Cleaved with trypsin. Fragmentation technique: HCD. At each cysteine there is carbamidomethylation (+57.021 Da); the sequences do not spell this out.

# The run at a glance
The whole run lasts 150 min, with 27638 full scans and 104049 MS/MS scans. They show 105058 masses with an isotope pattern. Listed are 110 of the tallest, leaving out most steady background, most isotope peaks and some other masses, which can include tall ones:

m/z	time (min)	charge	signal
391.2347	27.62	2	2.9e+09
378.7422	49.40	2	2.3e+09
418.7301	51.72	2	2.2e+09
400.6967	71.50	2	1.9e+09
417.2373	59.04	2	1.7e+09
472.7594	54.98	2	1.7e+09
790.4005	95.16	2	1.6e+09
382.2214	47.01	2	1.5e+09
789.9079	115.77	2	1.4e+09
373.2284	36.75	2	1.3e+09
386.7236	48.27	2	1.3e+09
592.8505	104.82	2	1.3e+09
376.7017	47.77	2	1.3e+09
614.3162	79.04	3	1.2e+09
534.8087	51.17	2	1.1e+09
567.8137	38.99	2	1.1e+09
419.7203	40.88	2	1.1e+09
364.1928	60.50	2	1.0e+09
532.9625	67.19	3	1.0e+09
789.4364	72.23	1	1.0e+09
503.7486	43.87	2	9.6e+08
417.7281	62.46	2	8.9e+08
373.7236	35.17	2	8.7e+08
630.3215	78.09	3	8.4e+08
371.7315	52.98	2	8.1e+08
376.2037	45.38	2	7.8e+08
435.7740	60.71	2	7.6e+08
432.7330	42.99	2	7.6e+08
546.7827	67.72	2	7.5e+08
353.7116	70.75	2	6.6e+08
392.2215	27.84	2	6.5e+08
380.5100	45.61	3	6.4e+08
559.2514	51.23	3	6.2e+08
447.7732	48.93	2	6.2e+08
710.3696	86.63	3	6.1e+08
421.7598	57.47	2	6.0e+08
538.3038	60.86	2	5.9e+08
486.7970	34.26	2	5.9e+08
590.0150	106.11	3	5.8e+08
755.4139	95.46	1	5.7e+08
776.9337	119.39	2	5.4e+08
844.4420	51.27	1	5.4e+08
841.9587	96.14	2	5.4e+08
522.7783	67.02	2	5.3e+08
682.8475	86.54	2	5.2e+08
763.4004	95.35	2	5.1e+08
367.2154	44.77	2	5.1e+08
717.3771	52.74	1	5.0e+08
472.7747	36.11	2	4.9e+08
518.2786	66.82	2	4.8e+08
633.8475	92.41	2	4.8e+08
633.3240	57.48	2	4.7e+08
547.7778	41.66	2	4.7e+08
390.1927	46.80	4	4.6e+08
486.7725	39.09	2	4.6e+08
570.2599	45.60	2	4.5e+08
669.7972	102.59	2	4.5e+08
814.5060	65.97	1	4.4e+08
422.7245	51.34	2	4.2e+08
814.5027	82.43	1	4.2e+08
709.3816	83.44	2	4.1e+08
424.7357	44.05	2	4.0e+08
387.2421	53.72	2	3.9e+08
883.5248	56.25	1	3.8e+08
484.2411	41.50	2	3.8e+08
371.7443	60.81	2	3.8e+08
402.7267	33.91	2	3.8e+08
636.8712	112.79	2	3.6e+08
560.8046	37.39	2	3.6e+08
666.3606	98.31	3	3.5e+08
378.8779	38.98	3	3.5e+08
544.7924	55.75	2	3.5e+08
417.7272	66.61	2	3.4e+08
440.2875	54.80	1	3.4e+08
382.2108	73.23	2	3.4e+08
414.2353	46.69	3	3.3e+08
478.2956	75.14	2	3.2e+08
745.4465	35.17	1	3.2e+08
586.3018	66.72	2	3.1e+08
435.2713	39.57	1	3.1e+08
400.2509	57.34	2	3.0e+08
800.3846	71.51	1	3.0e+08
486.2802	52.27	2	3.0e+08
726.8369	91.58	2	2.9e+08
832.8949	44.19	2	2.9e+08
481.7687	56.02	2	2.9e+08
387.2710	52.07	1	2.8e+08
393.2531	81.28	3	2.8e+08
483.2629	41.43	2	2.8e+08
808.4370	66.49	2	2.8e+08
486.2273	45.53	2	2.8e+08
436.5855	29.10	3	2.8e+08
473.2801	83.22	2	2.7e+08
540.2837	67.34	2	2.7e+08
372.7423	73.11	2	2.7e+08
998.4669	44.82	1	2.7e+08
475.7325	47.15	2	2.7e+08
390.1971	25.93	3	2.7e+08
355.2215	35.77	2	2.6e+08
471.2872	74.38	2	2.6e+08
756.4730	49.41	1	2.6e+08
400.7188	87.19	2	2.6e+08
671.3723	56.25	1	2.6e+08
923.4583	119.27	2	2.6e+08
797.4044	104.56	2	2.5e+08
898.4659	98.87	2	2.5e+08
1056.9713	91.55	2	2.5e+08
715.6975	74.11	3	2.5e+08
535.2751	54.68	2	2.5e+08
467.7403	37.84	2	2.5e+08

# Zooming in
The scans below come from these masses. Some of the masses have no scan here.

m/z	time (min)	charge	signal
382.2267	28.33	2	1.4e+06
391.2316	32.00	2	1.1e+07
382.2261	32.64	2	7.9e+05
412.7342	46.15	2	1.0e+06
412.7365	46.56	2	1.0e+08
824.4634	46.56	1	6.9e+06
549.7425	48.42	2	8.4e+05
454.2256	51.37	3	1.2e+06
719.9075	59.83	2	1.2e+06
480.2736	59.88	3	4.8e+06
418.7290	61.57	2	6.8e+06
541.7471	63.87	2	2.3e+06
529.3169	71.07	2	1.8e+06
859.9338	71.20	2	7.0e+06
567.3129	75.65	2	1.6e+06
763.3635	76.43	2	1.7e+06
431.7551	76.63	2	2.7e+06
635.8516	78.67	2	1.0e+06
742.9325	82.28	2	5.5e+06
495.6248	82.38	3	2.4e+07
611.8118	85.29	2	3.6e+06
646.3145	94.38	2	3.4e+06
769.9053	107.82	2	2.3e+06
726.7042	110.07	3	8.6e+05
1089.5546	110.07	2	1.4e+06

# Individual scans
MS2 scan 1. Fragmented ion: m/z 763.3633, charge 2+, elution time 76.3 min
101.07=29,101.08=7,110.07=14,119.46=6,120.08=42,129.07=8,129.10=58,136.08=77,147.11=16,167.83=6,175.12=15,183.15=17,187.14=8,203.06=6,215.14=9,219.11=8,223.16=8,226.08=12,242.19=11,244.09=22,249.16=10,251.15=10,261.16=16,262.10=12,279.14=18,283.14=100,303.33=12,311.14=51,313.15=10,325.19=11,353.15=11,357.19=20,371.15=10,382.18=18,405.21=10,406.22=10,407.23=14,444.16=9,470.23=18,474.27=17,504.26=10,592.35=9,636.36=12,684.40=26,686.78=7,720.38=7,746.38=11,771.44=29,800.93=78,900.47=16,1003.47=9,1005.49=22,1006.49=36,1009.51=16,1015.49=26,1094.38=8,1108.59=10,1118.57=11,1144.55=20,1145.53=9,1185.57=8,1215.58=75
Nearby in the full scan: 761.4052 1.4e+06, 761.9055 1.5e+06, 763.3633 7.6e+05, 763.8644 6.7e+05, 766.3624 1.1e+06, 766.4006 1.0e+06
ID: YFAEDESPINVNK - secure, 99%
Peak assignments: 120.08: immonium F | 129.10: y1-H2O | 136.08: immonium Y | 147.11: y1 | 219.11: FA internal | 261.16: y2 | 283.14: a2 | 311.14: b2 | 325.19: PIN internal | 382.18: b3 | 474.27: y4 | 684.40: y6 | 771.44: y7 | 900.47: y8 | 1015.49: y9 | 1144.55: y10 | 1215.58: y11

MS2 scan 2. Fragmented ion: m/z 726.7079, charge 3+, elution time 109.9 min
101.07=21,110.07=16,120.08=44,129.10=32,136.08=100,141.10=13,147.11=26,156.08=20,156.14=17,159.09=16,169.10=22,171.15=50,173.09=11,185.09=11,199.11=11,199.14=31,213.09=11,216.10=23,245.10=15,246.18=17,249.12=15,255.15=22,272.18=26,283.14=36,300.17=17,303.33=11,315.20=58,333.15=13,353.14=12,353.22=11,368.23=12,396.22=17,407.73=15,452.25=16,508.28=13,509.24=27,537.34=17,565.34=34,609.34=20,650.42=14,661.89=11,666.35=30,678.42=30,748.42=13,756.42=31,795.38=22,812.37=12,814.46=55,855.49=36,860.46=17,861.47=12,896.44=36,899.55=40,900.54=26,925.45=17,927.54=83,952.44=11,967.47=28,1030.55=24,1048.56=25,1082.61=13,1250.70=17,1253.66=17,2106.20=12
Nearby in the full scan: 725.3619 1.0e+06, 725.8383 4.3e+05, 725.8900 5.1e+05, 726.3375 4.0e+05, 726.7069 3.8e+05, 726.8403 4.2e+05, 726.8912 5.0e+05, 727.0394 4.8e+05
ID: PTGPVILPDGTYATESAFDVK - secure, 99%
Peak assignments: 120.08: immonium F | 129.10: y1-H2O | 136.08: immonium Y | 147.11: y1 | 199.11: b2 | 246.18: y2 | 452.25: b5 | 508.28: y4 | 537.34: a6 | 565.34: b6 | 650.42: a7 | 666.35: y6 | 678.42: b7 | 795.38: y7 | 896.44: y8 | 967.47: y9 | 1030.55: b11-H2O | 1048.56: b11

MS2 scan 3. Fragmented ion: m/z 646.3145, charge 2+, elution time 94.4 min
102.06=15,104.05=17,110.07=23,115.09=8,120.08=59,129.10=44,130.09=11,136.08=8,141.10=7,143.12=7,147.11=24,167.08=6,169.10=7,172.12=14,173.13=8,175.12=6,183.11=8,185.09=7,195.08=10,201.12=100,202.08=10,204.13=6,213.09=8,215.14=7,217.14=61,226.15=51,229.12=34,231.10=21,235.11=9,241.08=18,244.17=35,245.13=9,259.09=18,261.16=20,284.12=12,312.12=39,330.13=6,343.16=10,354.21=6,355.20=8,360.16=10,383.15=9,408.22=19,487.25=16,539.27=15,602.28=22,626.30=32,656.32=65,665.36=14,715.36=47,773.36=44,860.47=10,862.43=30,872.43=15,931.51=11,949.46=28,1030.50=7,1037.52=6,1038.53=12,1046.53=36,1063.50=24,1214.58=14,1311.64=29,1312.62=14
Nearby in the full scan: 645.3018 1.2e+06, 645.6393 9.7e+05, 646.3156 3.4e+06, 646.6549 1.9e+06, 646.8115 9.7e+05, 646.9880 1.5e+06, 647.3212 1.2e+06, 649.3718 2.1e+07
ID: DLNSFLDDQPK - secure, 99%
Peak assignments: 120.08: immonium F | 129.10: y1-H2O | 130.09: y1-NH3 | 147.11: y1 | 201.12: a2 | 226.15: y2-H2O | 229.12: b2 | 244.17: y2 | 343.16: b3 | 354.21: y3-H2O | 355.20: y3-NH3 | 487.25: y4 | 602.28: y5 | 715.36: y6 | 862.43: y7 | 949.46: y8 | 1063.50: y9

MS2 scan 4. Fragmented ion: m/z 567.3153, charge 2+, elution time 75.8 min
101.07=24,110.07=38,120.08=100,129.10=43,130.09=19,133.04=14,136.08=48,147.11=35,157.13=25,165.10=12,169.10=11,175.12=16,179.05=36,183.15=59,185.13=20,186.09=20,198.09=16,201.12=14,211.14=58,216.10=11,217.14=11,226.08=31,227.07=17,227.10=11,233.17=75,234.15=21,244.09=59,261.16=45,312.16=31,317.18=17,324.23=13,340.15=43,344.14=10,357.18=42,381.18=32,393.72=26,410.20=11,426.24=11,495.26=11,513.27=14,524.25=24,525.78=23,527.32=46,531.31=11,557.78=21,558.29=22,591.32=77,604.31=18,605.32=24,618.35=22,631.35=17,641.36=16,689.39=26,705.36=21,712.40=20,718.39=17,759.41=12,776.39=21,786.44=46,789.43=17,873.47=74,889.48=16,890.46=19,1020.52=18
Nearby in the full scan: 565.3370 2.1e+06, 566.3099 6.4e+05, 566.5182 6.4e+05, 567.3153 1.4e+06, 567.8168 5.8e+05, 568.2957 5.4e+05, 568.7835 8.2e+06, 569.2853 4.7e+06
ID: IFSPASGIVDK - secure, 99%
Peak assignments: 120.08: immonium F | 129.10: y1-H2O | 130.09: y1-NH3 | 147.11: y1 | 198.09: ASG-H2O internal | 216.10: ASG internal | 233.17: a2 | 261.16: b2 | 393.72: y8++ | 426.24: PASGI internal | 531.31: y5 | 618.35: y6 | 689.39: y7 | 786.44: y8 | 873.47: y9 | 1020.52: y10

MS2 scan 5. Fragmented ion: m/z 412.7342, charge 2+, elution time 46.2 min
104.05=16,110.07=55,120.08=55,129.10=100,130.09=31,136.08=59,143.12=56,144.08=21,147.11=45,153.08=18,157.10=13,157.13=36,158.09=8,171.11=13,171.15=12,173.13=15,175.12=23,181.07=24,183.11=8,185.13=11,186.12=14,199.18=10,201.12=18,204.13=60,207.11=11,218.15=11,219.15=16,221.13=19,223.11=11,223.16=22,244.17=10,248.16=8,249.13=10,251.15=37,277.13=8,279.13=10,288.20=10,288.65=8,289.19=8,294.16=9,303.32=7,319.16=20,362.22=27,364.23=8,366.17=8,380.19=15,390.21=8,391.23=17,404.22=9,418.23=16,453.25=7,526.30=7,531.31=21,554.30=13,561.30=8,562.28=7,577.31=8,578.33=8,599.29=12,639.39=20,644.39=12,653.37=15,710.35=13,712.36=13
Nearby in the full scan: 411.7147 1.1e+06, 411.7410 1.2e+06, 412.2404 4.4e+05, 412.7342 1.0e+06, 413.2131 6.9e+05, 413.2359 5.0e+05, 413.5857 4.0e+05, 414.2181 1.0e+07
ID: (carb)-HIIVDGK - probable, 90%
Peak assignments: 110.07: immonium H | 129.10: y1-H2O | 130.09: y1-NH3 | 147.11: y1 | 153.08: a1 | 181.07: b1 | 186.12: y2-H2O | 204.13: y2 | 294.16: b2 | 319.16: y3 | 404.22: parent-NH3++ | 418.23: y4 | 531.31: y5 | 644.39: y6

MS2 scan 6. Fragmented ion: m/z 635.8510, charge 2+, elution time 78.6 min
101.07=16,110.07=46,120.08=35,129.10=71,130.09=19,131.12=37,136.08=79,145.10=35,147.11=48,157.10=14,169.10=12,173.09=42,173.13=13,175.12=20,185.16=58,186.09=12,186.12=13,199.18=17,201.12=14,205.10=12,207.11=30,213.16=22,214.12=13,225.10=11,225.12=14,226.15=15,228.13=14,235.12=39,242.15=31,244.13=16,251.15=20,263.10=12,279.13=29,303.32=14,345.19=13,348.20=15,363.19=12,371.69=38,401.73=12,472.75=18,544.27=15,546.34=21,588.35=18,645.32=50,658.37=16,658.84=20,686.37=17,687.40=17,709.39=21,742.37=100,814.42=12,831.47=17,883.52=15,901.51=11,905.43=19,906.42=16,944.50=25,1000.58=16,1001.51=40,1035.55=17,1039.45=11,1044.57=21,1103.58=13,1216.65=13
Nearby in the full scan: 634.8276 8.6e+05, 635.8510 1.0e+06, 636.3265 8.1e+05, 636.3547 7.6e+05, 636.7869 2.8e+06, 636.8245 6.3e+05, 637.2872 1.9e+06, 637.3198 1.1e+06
ID: GVIGPCVATGLAR - probable, 90%
Peak assignments: 129.10: a2 | 157.10: b2 | 175.12: y1 | 472.75: y9++ | 588.35: y6 | 944.50: y9 | 1001.51: y10

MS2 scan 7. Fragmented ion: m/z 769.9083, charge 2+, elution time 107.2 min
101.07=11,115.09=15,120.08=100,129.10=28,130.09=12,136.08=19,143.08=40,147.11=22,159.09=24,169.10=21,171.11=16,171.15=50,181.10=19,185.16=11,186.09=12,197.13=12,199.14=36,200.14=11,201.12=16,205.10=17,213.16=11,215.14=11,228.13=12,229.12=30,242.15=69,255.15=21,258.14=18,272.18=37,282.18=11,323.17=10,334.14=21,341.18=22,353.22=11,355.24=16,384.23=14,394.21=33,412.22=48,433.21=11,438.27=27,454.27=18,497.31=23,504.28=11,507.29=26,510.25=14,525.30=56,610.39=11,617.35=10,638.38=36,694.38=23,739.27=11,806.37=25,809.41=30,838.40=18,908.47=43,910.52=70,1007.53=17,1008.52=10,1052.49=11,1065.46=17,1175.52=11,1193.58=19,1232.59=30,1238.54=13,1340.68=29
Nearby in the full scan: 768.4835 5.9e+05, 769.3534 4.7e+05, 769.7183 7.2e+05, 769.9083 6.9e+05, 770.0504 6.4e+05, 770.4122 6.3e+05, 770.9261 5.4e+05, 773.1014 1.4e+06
ID: VVFGEVVDGYDIVK - probable, 90%
Peak assignments: 120.08: immonium F | 129.10: y1-H2O | 130.09: y1-NH3 | 136.08: immonium Y | 147.11: y1 | 171.15: a2 | 199.14: b2 | 334.14: FGE internal | 433.21: VFGE internal | 504.28: y9++ | 694.38: y6 | 809.41: y7 | 908.47: y8 | 1007.53: y9 | 1340.68: y12

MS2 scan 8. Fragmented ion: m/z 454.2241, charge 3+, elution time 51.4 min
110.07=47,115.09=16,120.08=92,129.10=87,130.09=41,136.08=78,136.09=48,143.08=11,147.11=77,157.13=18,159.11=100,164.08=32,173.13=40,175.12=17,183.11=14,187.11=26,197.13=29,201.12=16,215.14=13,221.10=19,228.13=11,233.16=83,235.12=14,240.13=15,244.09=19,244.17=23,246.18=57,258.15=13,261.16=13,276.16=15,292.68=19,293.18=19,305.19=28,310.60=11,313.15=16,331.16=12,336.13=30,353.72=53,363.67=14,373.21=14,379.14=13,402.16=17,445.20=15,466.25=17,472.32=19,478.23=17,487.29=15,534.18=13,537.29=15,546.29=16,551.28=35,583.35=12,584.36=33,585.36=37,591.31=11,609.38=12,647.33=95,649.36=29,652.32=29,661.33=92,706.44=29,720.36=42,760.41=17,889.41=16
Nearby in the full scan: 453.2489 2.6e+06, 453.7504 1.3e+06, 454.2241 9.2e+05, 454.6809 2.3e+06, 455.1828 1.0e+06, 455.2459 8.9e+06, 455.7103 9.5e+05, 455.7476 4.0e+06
ID: LNMIYHESPEK - secure, 99%
Peak assignments: 110.07: immonium H | 129.10: y1-H2O | 130.09: y1-NH3 | 136.08: immonium Y | 147.11: y1 | 187.11: y3++ | 228.13: b2 | 258.15: y2-H2O | 276.16: y2 | 363.67: y6++ | 373.21: y3 | 445.20: y7++ | 889.41: y7

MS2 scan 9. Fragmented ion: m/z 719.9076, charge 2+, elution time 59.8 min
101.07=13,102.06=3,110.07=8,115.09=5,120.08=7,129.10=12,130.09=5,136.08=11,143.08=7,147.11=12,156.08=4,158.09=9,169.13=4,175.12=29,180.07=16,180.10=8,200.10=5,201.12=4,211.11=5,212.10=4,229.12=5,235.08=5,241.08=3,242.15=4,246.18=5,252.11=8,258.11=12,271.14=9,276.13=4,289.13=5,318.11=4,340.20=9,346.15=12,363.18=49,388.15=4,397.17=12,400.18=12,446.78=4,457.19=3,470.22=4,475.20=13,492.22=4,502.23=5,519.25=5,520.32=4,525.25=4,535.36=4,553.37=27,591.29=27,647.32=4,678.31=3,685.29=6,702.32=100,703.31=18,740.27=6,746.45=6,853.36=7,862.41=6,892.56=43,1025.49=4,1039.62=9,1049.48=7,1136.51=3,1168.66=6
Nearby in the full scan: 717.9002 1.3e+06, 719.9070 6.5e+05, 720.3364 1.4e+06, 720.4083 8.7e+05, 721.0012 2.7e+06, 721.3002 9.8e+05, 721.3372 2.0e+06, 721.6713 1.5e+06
ID: AAQEFPNKPPLVK - secure, 99%
Peak assignments: 101.07: immonium Q | 102.06: immonium E | 115.09: a2 | 120.08: immonium F | 129.10: y1-H2O | 130.09: y1-NH3 | 143.08: b2 | 147.11: y1 | 246.18: y2 | 271.14: b3 | 340.20: PNK internal | 400.18: b4 | 446.78: y8++ | 502.23: QEFP internal | 520.32: y9++ | 553.37: y5 | 892.56: y8 | 1039.62: y9 | 1168.66: y10

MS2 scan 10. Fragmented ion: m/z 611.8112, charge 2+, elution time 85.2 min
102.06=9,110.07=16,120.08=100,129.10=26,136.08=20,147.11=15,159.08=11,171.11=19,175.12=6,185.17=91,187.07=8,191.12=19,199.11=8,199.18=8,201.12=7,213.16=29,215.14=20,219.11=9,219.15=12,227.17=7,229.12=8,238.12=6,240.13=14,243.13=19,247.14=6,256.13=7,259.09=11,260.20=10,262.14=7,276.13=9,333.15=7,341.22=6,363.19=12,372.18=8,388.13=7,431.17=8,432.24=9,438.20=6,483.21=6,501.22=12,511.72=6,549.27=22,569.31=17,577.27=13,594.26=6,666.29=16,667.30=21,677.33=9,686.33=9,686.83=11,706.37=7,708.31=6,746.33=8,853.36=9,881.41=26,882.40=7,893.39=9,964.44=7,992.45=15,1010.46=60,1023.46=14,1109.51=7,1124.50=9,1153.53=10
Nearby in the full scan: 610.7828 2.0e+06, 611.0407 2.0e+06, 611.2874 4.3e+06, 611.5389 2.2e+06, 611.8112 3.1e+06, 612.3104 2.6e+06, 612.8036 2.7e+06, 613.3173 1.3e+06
ID: LVEGFQWTDK - secure, 99%
Peak assignments: 102.06: immonium E | 120.08: immonium F | 129.10: y1-H2O | 147.11: y1 | 159.08: EG-CO internal | 185.17: a2 | 187.07: EG internal | 201.12: VE-CO internal | 213.16: b2 | 229.12: VE internal | 262.14: y2 | 276.13: FQ internal | 333.15: GFQ internal | 363.19: y3 | 549.27: y4 | 677.33: y5 | 881.41: y7 | 992.45: y8-H2O | 1010.46: y8

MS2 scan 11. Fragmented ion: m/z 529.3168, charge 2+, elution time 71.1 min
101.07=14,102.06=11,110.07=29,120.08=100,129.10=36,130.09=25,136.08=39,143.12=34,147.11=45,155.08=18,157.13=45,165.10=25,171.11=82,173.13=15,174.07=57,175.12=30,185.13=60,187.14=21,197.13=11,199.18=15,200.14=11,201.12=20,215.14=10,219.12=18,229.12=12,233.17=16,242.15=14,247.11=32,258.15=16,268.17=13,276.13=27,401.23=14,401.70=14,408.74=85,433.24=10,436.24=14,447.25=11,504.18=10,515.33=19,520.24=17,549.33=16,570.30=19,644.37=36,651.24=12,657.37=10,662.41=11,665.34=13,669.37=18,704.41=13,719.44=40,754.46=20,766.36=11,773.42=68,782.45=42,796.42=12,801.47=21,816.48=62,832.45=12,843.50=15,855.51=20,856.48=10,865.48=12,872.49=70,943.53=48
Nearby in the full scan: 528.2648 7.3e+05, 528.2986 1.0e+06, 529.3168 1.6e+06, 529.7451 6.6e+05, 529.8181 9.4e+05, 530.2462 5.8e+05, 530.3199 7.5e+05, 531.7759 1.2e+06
ID: LGAPGLLTSTK - secure, 99%
Peak assignments: 129.10: y1-H2O | 130.09: y1-NH3 | 143.12: a2 | 147.11: y1 | 171.11: b2 | 242.15: b3 | 268.17: PGL internal | 408.74: y8++ | 436.24: y4 | 549.33: y5 | 662.41: y6 | 719.44: y7 | 816.48: y8

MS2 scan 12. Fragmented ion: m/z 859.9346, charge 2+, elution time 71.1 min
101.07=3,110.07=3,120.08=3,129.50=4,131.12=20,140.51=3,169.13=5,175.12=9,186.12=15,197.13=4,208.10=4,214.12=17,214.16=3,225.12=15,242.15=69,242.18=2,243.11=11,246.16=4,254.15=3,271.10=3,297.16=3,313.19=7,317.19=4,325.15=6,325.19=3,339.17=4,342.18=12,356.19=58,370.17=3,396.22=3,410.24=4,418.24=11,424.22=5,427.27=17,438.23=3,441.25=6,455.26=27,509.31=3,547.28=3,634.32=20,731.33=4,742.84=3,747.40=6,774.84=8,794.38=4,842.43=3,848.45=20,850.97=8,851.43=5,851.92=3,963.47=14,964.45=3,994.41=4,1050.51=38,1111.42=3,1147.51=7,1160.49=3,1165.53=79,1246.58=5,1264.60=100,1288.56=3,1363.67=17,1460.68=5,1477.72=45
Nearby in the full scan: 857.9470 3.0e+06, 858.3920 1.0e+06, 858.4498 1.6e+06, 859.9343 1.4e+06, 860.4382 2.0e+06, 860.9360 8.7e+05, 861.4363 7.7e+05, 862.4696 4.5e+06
ID: IQNVVDSDTISETAAR - secure, 99%
Peak assignments: 101.07: immonium Q | 175.12: y1 | 186.12: NV-CO internal | 214.12: NV internal | 214.16: a2 | 225.12: b2-NH3 | 242.15: b2 | 243.11: QN internal | 246.16: y2 | 313.19: NVV internal | 317.19: y3 | 339.17: b3-NH3 | 342.18: QNV internal | 356.19: b3 | 418.24: y4 | 427.27: a4 | 438.23: b4-NH3 | 441.25: QNVV internal | 455.26: b4 | 547.28: y5 | 634.32: y6 | 747.40: y7 | 794.38: y15-H2O++ | 848.45: y8 | 963.47: y9 | 1050.51: y10 | 1147.51: y11-H2O | 1165.53: y11 | 1264.60: y12 | 1363.67: y13 | 1460.68: y14-NH3 | 1477.72: y14

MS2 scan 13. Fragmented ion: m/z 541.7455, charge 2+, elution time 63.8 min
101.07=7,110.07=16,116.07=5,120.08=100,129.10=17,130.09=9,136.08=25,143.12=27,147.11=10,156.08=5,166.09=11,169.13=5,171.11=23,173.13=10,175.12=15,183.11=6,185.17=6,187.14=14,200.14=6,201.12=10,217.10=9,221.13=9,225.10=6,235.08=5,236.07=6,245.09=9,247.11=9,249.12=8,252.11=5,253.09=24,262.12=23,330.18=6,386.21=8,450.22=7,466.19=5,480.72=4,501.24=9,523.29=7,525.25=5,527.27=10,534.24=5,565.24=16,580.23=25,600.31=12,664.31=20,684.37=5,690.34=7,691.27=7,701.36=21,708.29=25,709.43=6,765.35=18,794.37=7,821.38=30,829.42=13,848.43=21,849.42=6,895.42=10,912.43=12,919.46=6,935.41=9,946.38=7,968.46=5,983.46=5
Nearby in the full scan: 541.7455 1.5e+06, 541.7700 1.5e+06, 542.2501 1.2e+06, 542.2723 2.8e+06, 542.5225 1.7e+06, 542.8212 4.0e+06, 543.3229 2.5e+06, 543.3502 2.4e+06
ID: FNLQNCMR - secure, 99%
Peak assignments: 101.07: immonium Q | 120.08: immonium F | 175.12: y1 | 245.09: b2-NH3 | 262.12: b2 | 466.19: y3 | 580.23: y4 | 691.27: y5-NH3 | 708.29: y5 | 821.38: y6 | 935.41: y7

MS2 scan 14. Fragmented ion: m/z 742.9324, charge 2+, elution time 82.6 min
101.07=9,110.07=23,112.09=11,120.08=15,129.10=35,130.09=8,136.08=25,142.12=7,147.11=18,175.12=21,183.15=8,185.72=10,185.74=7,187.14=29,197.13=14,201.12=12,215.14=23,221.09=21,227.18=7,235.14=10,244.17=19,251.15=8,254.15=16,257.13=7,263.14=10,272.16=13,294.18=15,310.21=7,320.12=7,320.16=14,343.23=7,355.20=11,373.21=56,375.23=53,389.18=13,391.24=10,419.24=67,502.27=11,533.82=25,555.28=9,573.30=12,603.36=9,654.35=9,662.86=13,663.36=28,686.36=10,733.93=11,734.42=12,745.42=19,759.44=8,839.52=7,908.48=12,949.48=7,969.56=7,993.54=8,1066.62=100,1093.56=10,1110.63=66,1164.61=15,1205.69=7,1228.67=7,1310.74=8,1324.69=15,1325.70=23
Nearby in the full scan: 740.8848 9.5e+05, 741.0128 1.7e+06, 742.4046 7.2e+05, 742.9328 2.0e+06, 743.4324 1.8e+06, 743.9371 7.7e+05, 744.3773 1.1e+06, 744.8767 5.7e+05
ID: YVRPPIIVGDLSR - secure, 99%
Peak assignments: 112.09: immonium R-NH3 | 136.08: immonium Y | 175.12: y1 | 201.12: LS internal | 227.18: II internal | 235.14: a2 | 263.14: b2 | 375.23: y3 | 391.24: a3 | 419.24: b3 | 533.82: y10++ | 603.36: b11-H2O++ | 733.93: parent-H2O++ | 734.42: parent-NH3++ | 759.44: y7 | 839.52: b7 | 969.56: y9 | 1066.62: y10 | 1110.63: b10 | 1205.69: b11-H2O | 1310.74: b12

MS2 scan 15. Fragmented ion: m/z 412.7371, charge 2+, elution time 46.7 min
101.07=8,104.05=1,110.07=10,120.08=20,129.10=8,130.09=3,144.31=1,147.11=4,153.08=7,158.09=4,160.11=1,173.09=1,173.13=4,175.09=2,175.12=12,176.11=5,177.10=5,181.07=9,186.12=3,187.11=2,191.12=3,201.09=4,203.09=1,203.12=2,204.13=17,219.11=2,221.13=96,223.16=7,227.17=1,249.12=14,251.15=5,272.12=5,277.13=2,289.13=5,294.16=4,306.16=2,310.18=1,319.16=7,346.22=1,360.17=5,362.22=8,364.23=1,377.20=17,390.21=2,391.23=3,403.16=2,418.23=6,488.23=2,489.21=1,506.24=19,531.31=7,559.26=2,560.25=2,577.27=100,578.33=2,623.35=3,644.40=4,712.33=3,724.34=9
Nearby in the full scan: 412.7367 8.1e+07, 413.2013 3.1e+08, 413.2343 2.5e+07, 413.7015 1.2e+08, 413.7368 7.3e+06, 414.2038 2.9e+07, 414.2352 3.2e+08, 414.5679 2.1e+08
The same precursor as scan 5. Shared peaks include scan 5's b1, b2, y1, y2, y3, y4, y5 and y6.
ID: (carb)-HIIVDGK - probable, 90%
Peak assignments: 110.07: immonium H | 129.10: y1-H2O | 130.09: y1-NH3 | 147.11: y1 | 153.08: a1 | 181.07: b1 | 186.12: y2-H2O | 187.11: y2-NH3 | 204.13: y2 | 294.16: b2 | 319.16: y3 | 418.23: y4 | 531.31: y5 | 644.40: y6

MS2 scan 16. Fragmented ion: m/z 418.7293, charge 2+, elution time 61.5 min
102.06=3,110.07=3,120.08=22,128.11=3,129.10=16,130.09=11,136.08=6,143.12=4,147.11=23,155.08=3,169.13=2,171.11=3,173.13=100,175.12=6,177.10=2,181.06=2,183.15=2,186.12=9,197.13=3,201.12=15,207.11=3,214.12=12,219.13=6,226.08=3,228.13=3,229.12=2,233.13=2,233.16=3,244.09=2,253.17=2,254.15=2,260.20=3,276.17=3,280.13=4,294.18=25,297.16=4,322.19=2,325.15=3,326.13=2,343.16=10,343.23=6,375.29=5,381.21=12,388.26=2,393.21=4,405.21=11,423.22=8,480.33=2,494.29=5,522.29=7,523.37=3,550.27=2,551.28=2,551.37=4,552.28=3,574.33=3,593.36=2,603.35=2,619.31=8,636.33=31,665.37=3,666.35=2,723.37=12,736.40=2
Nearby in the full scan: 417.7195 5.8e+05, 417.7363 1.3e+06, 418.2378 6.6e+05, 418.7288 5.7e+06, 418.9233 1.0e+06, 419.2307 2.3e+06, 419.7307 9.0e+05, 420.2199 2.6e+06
ID: SLNVEFK - probable, 85%
Peak assignments: 102.06: immonium E | 120.08: immonium F | 129.10: y1-H2O | 130.09: y1-NH3 | 147.11: y1 | 173.13: a2 | 186.12: NV-CO internal | 201.12: b2 | 214.12: NV internal | 228.13: LN internal | 229.12: VE internal | 276.17: y2-H2O | 294.18: y2 | 297.16: b3-H2O | 325.15: NVE-H2O internal | 343.16: NVE internal | 405.21: y3-H2O | 423.22: y3 | 522.29: y4 | 619.31: y5-NH3 | 636.33: y5

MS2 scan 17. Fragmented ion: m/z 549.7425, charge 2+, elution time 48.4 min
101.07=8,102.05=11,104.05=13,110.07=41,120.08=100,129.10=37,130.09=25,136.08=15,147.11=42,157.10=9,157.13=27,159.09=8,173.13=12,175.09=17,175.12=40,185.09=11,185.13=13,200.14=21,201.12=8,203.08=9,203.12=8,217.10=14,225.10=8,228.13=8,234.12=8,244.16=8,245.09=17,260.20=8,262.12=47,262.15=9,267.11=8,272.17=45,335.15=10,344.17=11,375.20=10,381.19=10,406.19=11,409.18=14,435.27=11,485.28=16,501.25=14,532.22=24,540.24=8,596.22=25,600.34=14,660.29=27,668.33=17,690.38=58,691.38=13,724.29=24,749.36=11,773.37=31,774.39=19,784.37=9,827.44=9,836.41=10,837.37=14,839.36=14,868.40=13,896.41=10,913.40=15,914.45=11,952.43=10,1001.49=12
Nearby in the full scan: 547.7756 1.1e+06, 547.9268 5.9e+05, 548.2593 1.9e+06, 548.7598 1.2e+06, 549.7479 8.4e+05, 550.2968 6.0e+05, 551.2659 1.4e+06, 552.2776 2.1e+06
Relative to scan 13, this peptide measures about 15.99 Da heavier. The peaks in common include scan 13's b2 and y1. Shifted by that mass: scan 13's y4 to 596.22, y5 to 724.29, y6 to 837.37.
ID: FNLQNCM(ox)R - secure, 98%
Peak assignments: 101.07: immonium Q | 104.05: immonium M | 120.08: immonium F | 175.12: y1 | 234.12: a2 | 245.09: b2-NH3 | 262.12: b2 | 375.20: b3 | 596.22: y4 | 660.29: y5-CH4SO | 724.29: y5 | 773.37: y6-CH4SO | 837.37: y6

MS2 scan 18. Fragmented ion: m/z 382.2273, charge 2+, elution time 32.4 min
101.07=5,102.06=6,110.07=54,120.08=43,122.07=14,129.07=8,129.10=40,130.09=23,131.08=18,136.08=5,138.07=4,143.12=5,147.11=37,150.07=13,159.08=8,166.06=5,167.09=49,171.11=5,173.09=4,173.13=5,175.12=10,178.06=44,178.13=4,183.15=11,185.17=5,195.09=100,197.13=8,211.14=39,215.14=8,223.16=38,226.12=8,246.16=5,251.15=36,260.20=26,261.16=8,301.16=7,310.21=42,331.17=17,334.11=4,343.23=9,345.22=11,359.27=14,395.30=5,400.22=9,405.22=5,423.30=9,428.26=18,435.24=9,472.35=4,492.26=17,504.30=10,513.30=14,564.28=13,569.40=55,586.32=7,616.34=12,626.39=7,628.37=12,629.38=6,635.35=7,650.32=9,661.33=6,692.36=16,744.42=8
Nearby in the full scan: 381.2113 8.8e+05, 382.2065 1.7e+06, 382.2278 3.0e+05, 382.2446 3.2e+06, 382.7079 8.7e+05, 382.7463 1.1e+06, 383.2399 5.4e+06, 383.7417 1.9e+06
ID: HIIVD(-h2o)GK - probable, 85%
Peak assignments: 110.07: immonium H | 129.10: y1-H2O | 130.09: y1-NH3 | 147.11: y1 | 223.16: a2 | 251.15: b2 | 301.16: y3 | 400.22: y4 | 513.30: y5 | 626.39: y6

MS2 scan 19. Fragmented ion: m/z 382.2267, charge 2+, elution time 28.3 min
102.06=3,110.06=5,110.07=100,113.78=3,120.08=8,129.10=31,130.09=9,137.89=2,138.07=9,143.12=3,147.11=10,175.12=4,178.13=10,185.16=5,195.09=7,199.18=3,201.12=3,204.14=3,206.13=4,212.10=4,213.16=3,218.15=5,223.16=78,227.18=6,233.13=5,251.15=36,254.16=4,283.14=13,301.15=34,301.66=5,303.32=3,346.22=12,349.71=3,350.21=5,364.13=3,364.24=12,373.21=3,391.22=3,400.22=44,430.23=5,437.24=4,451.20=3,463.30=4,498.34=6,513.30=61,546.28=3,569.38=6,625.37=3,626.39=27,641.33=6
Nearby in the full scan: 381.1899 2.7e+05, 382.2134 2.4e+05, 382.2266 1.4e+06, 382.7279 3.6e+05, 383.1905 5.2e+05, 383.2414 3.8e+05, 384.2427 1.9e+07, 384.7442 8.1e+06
The same precursor as scan 18, but 4 min earlier. Shared peaks include scan 18's b2, y1, y3, y4, y5 and y6.
ID: HIIVD(-h2o)GK - probable, 90%
Peak assignments: 110.07: immonium H | 129.10: y1-H2O | 130.09: y1-NH3 | 147.11: y1 | 185.16: IV-CO internal | 199.18: II-CO internal | 204.14: y2 | 213.16: IV internal | 223.16: a2 | 227.18: II internal | 251.15: b2 | 283.14: y3-H2O | 301.15: y3 | 346.22: b3-H2O | 364.24: b3 | 400.22: y4 | 463.30: b4 | 513.30: y5 | 626.39: y6

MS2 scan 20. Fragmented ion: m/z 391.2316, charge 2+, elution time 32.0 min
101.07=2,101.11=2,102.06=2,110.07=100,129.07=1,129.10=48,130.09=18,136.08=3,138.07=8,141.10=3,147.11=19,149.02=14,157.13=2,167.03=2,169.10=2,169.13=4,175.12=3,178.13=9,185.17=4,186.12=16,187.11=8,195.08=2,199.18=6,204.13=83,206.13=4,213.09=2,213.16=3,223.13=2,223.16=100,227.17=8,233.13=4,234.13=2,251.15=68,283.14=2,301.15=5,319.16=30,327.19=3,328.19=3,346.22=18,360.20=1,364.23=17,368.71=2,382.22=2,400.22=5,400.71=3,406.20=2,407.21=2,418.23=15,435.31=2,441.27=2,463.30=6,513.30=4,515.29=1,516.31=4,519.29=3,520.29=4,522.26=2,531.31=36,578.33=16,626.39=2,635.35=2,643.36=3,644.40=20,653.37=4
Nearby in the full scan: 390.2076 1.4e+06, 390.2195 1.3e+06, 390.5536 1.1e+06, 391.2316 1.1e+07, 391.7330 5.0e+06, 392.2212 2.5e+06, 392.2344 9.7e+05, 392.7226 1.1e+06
Relative to scan 18, this peptide measures about 18.01 Da heavier. The peaks in common include that scan's b2 and y1. Moved by the same mass: that scan's y3 to 319.16, y4 to 418.23, y5 to 531.31, y6 to 644.40.
ID: HIIVDGK - secure, 99%
Peak assignments: 101.11: immonium K | 110.07: immonium H | 129.10: y1-H2O | 130.09: y1-NH3 | 147.11: y1 | 185.17: IV-CO internal | 186.12: y2-H2O | 187.11: y2-NH3 | 199.18: II-CO internal | 204.13: y2 | 213.16: IV internal | 223.16: a2 | 227.17: II internal | 251.15: b2 | 301.15: y3-H2O | 319.16: y3 | 328.19: IVD internal | 346.22: b3-H2O | 364.23: b3 | 382.22: parent-H2O++ | 400.22: y4-H2O | 418.23: y4 | 435.31: a4 | 441.27: IIVD internal | 463.30: b4 | 513.30: y5-H2O | 531.31: y5 | 578.33: b5 | 626.39: y6-H2O | 635.35: b6 | 644.40: y6

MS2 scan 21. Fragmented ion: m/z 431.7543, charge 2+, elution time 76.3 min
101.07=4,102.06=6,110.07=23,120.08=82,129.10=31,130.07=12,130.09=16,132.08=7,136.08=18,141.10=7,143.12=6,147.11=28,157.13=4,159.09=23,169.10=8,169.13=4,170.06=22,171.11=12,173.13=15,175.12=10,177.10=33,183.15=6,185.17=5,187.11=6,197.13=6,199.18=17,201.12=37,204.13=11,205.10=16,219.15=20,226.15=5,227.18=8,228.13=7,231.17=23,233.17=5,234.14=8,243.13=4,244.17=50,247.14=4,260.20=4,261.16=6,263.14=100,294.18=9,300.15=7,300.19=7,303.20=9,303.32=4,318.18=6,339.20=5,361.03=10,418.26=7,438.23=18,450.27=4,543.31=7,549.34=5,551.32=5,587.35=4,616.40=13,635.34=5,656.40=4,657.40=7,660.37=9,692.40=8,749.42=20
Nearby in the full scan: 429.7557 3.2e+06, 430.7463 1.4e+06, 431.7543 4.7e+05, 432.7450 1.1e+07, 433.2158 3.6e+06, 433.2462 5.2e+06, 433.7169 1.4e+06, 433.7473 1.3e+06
ID: LGELFVGK - secure, 99%
Peak assignments: 102.06: immonium E | 120.08: immonium F | 129.10: y1-H2O | 130.09: y1-NH3 | 143.12: a2 | 147.11: y1 | 171.11: b2 | 187.11: y2-NH3 | 204.13: y2 | 300.15: b3 | 303.20: y3 | 450.27: y4 | 692.40: y6 | 749.42: y7

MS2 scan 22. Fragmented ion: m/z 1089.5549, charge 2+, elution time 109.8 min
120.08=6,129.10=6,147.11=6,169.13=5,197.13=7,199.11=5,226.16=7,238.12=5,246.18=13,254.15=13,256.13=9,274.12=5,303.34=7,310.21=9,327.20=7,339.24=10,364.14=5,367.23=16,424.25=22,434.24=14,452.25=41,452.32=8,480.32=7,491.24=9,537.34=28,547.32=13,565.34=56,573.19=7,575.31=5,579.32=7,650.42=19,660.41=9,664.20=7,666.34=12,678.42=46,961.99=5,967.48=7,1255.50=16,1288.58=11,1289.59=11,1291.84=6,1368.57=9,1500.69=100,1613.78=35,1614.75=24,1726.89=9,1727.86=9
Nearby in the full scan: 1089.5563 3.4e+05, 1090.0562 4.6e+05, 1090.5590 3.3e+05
The same neutral mass as scan 2, at another charge and at about the same time. Shared peaks include that scan's b2, b5, b6, b7, y1, y2 and y9.
ID: PTGPVILPDGTYATESAFDVK - secure, 99%
Peak assignments: 120.08: immonium F | 129.10: y1-H2O | 147.11: y1 | 169.13: PV-CO internal | 197.13: PV internal | 199.11: b2 | 238.12: b3-H2O | 246.18: y2 | 254.15: GPV internal | 256.13: b3 | 310.21: PVI internal | 367.23: GPVI internal | 424.25: a5 | 434.24: b5-H2O | 452.25: b5 | 537.34: a6 | 547.32: b6-H2O | 565.34: b6 | 579.32: y5 | 650.42: a7 | 660.41: b7-H2O | 678.42: b7 | 961.99: y18++ | 967.48: y9 | 1500.69: y14 | 1613.78: y15

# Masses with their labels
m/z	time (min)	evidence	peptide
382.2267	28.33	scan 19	HIIVD(-h2o)GK
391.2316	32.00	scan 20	HIIVDGK
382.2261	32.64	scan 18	HIIVD(-h2o)GK
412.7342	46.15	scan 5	(carb)-HIIVDGK
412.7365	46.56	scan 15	(carb)-HIIVDGK
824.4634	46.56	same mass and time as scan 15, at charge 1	(carb)-HIIVDGK
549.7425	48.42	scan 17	FNLQNCM(ox)R
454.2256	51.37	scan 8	LNMIYHESPEK
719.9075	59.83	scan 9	AAQEFPNKPPLVK
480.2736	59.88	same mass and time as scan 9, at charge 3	AAQEFPNKPPLVK
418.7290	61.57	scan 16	SLNVEFK
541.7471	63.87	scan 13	FNLQNCMR
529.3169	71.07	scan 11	LGAPGLLTSTK
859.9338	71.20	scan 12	IQNVVDSDTISETAAR
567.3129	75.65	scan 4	IFSPASGIVDK
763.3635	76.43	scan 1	YFAEDESPINVNK
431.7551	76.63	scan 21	LGELFVGK
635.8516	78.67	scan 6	GVIGPCVATGLAR
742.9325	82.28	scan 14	YVRPPIIVGDLSR
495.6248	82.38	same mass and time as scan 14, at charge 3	YVRPPIIVGDLSR
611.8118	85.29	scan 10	LVEGFQWTDK
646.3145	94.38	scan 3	DLNSFLDDQPK
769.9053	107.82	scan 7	VVFGEVVDGYDIVK
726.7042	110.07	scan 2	PTGPVILPDGTYATESAFDVK
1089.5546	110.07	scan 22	PTGPVILPDGTYATESAFDVK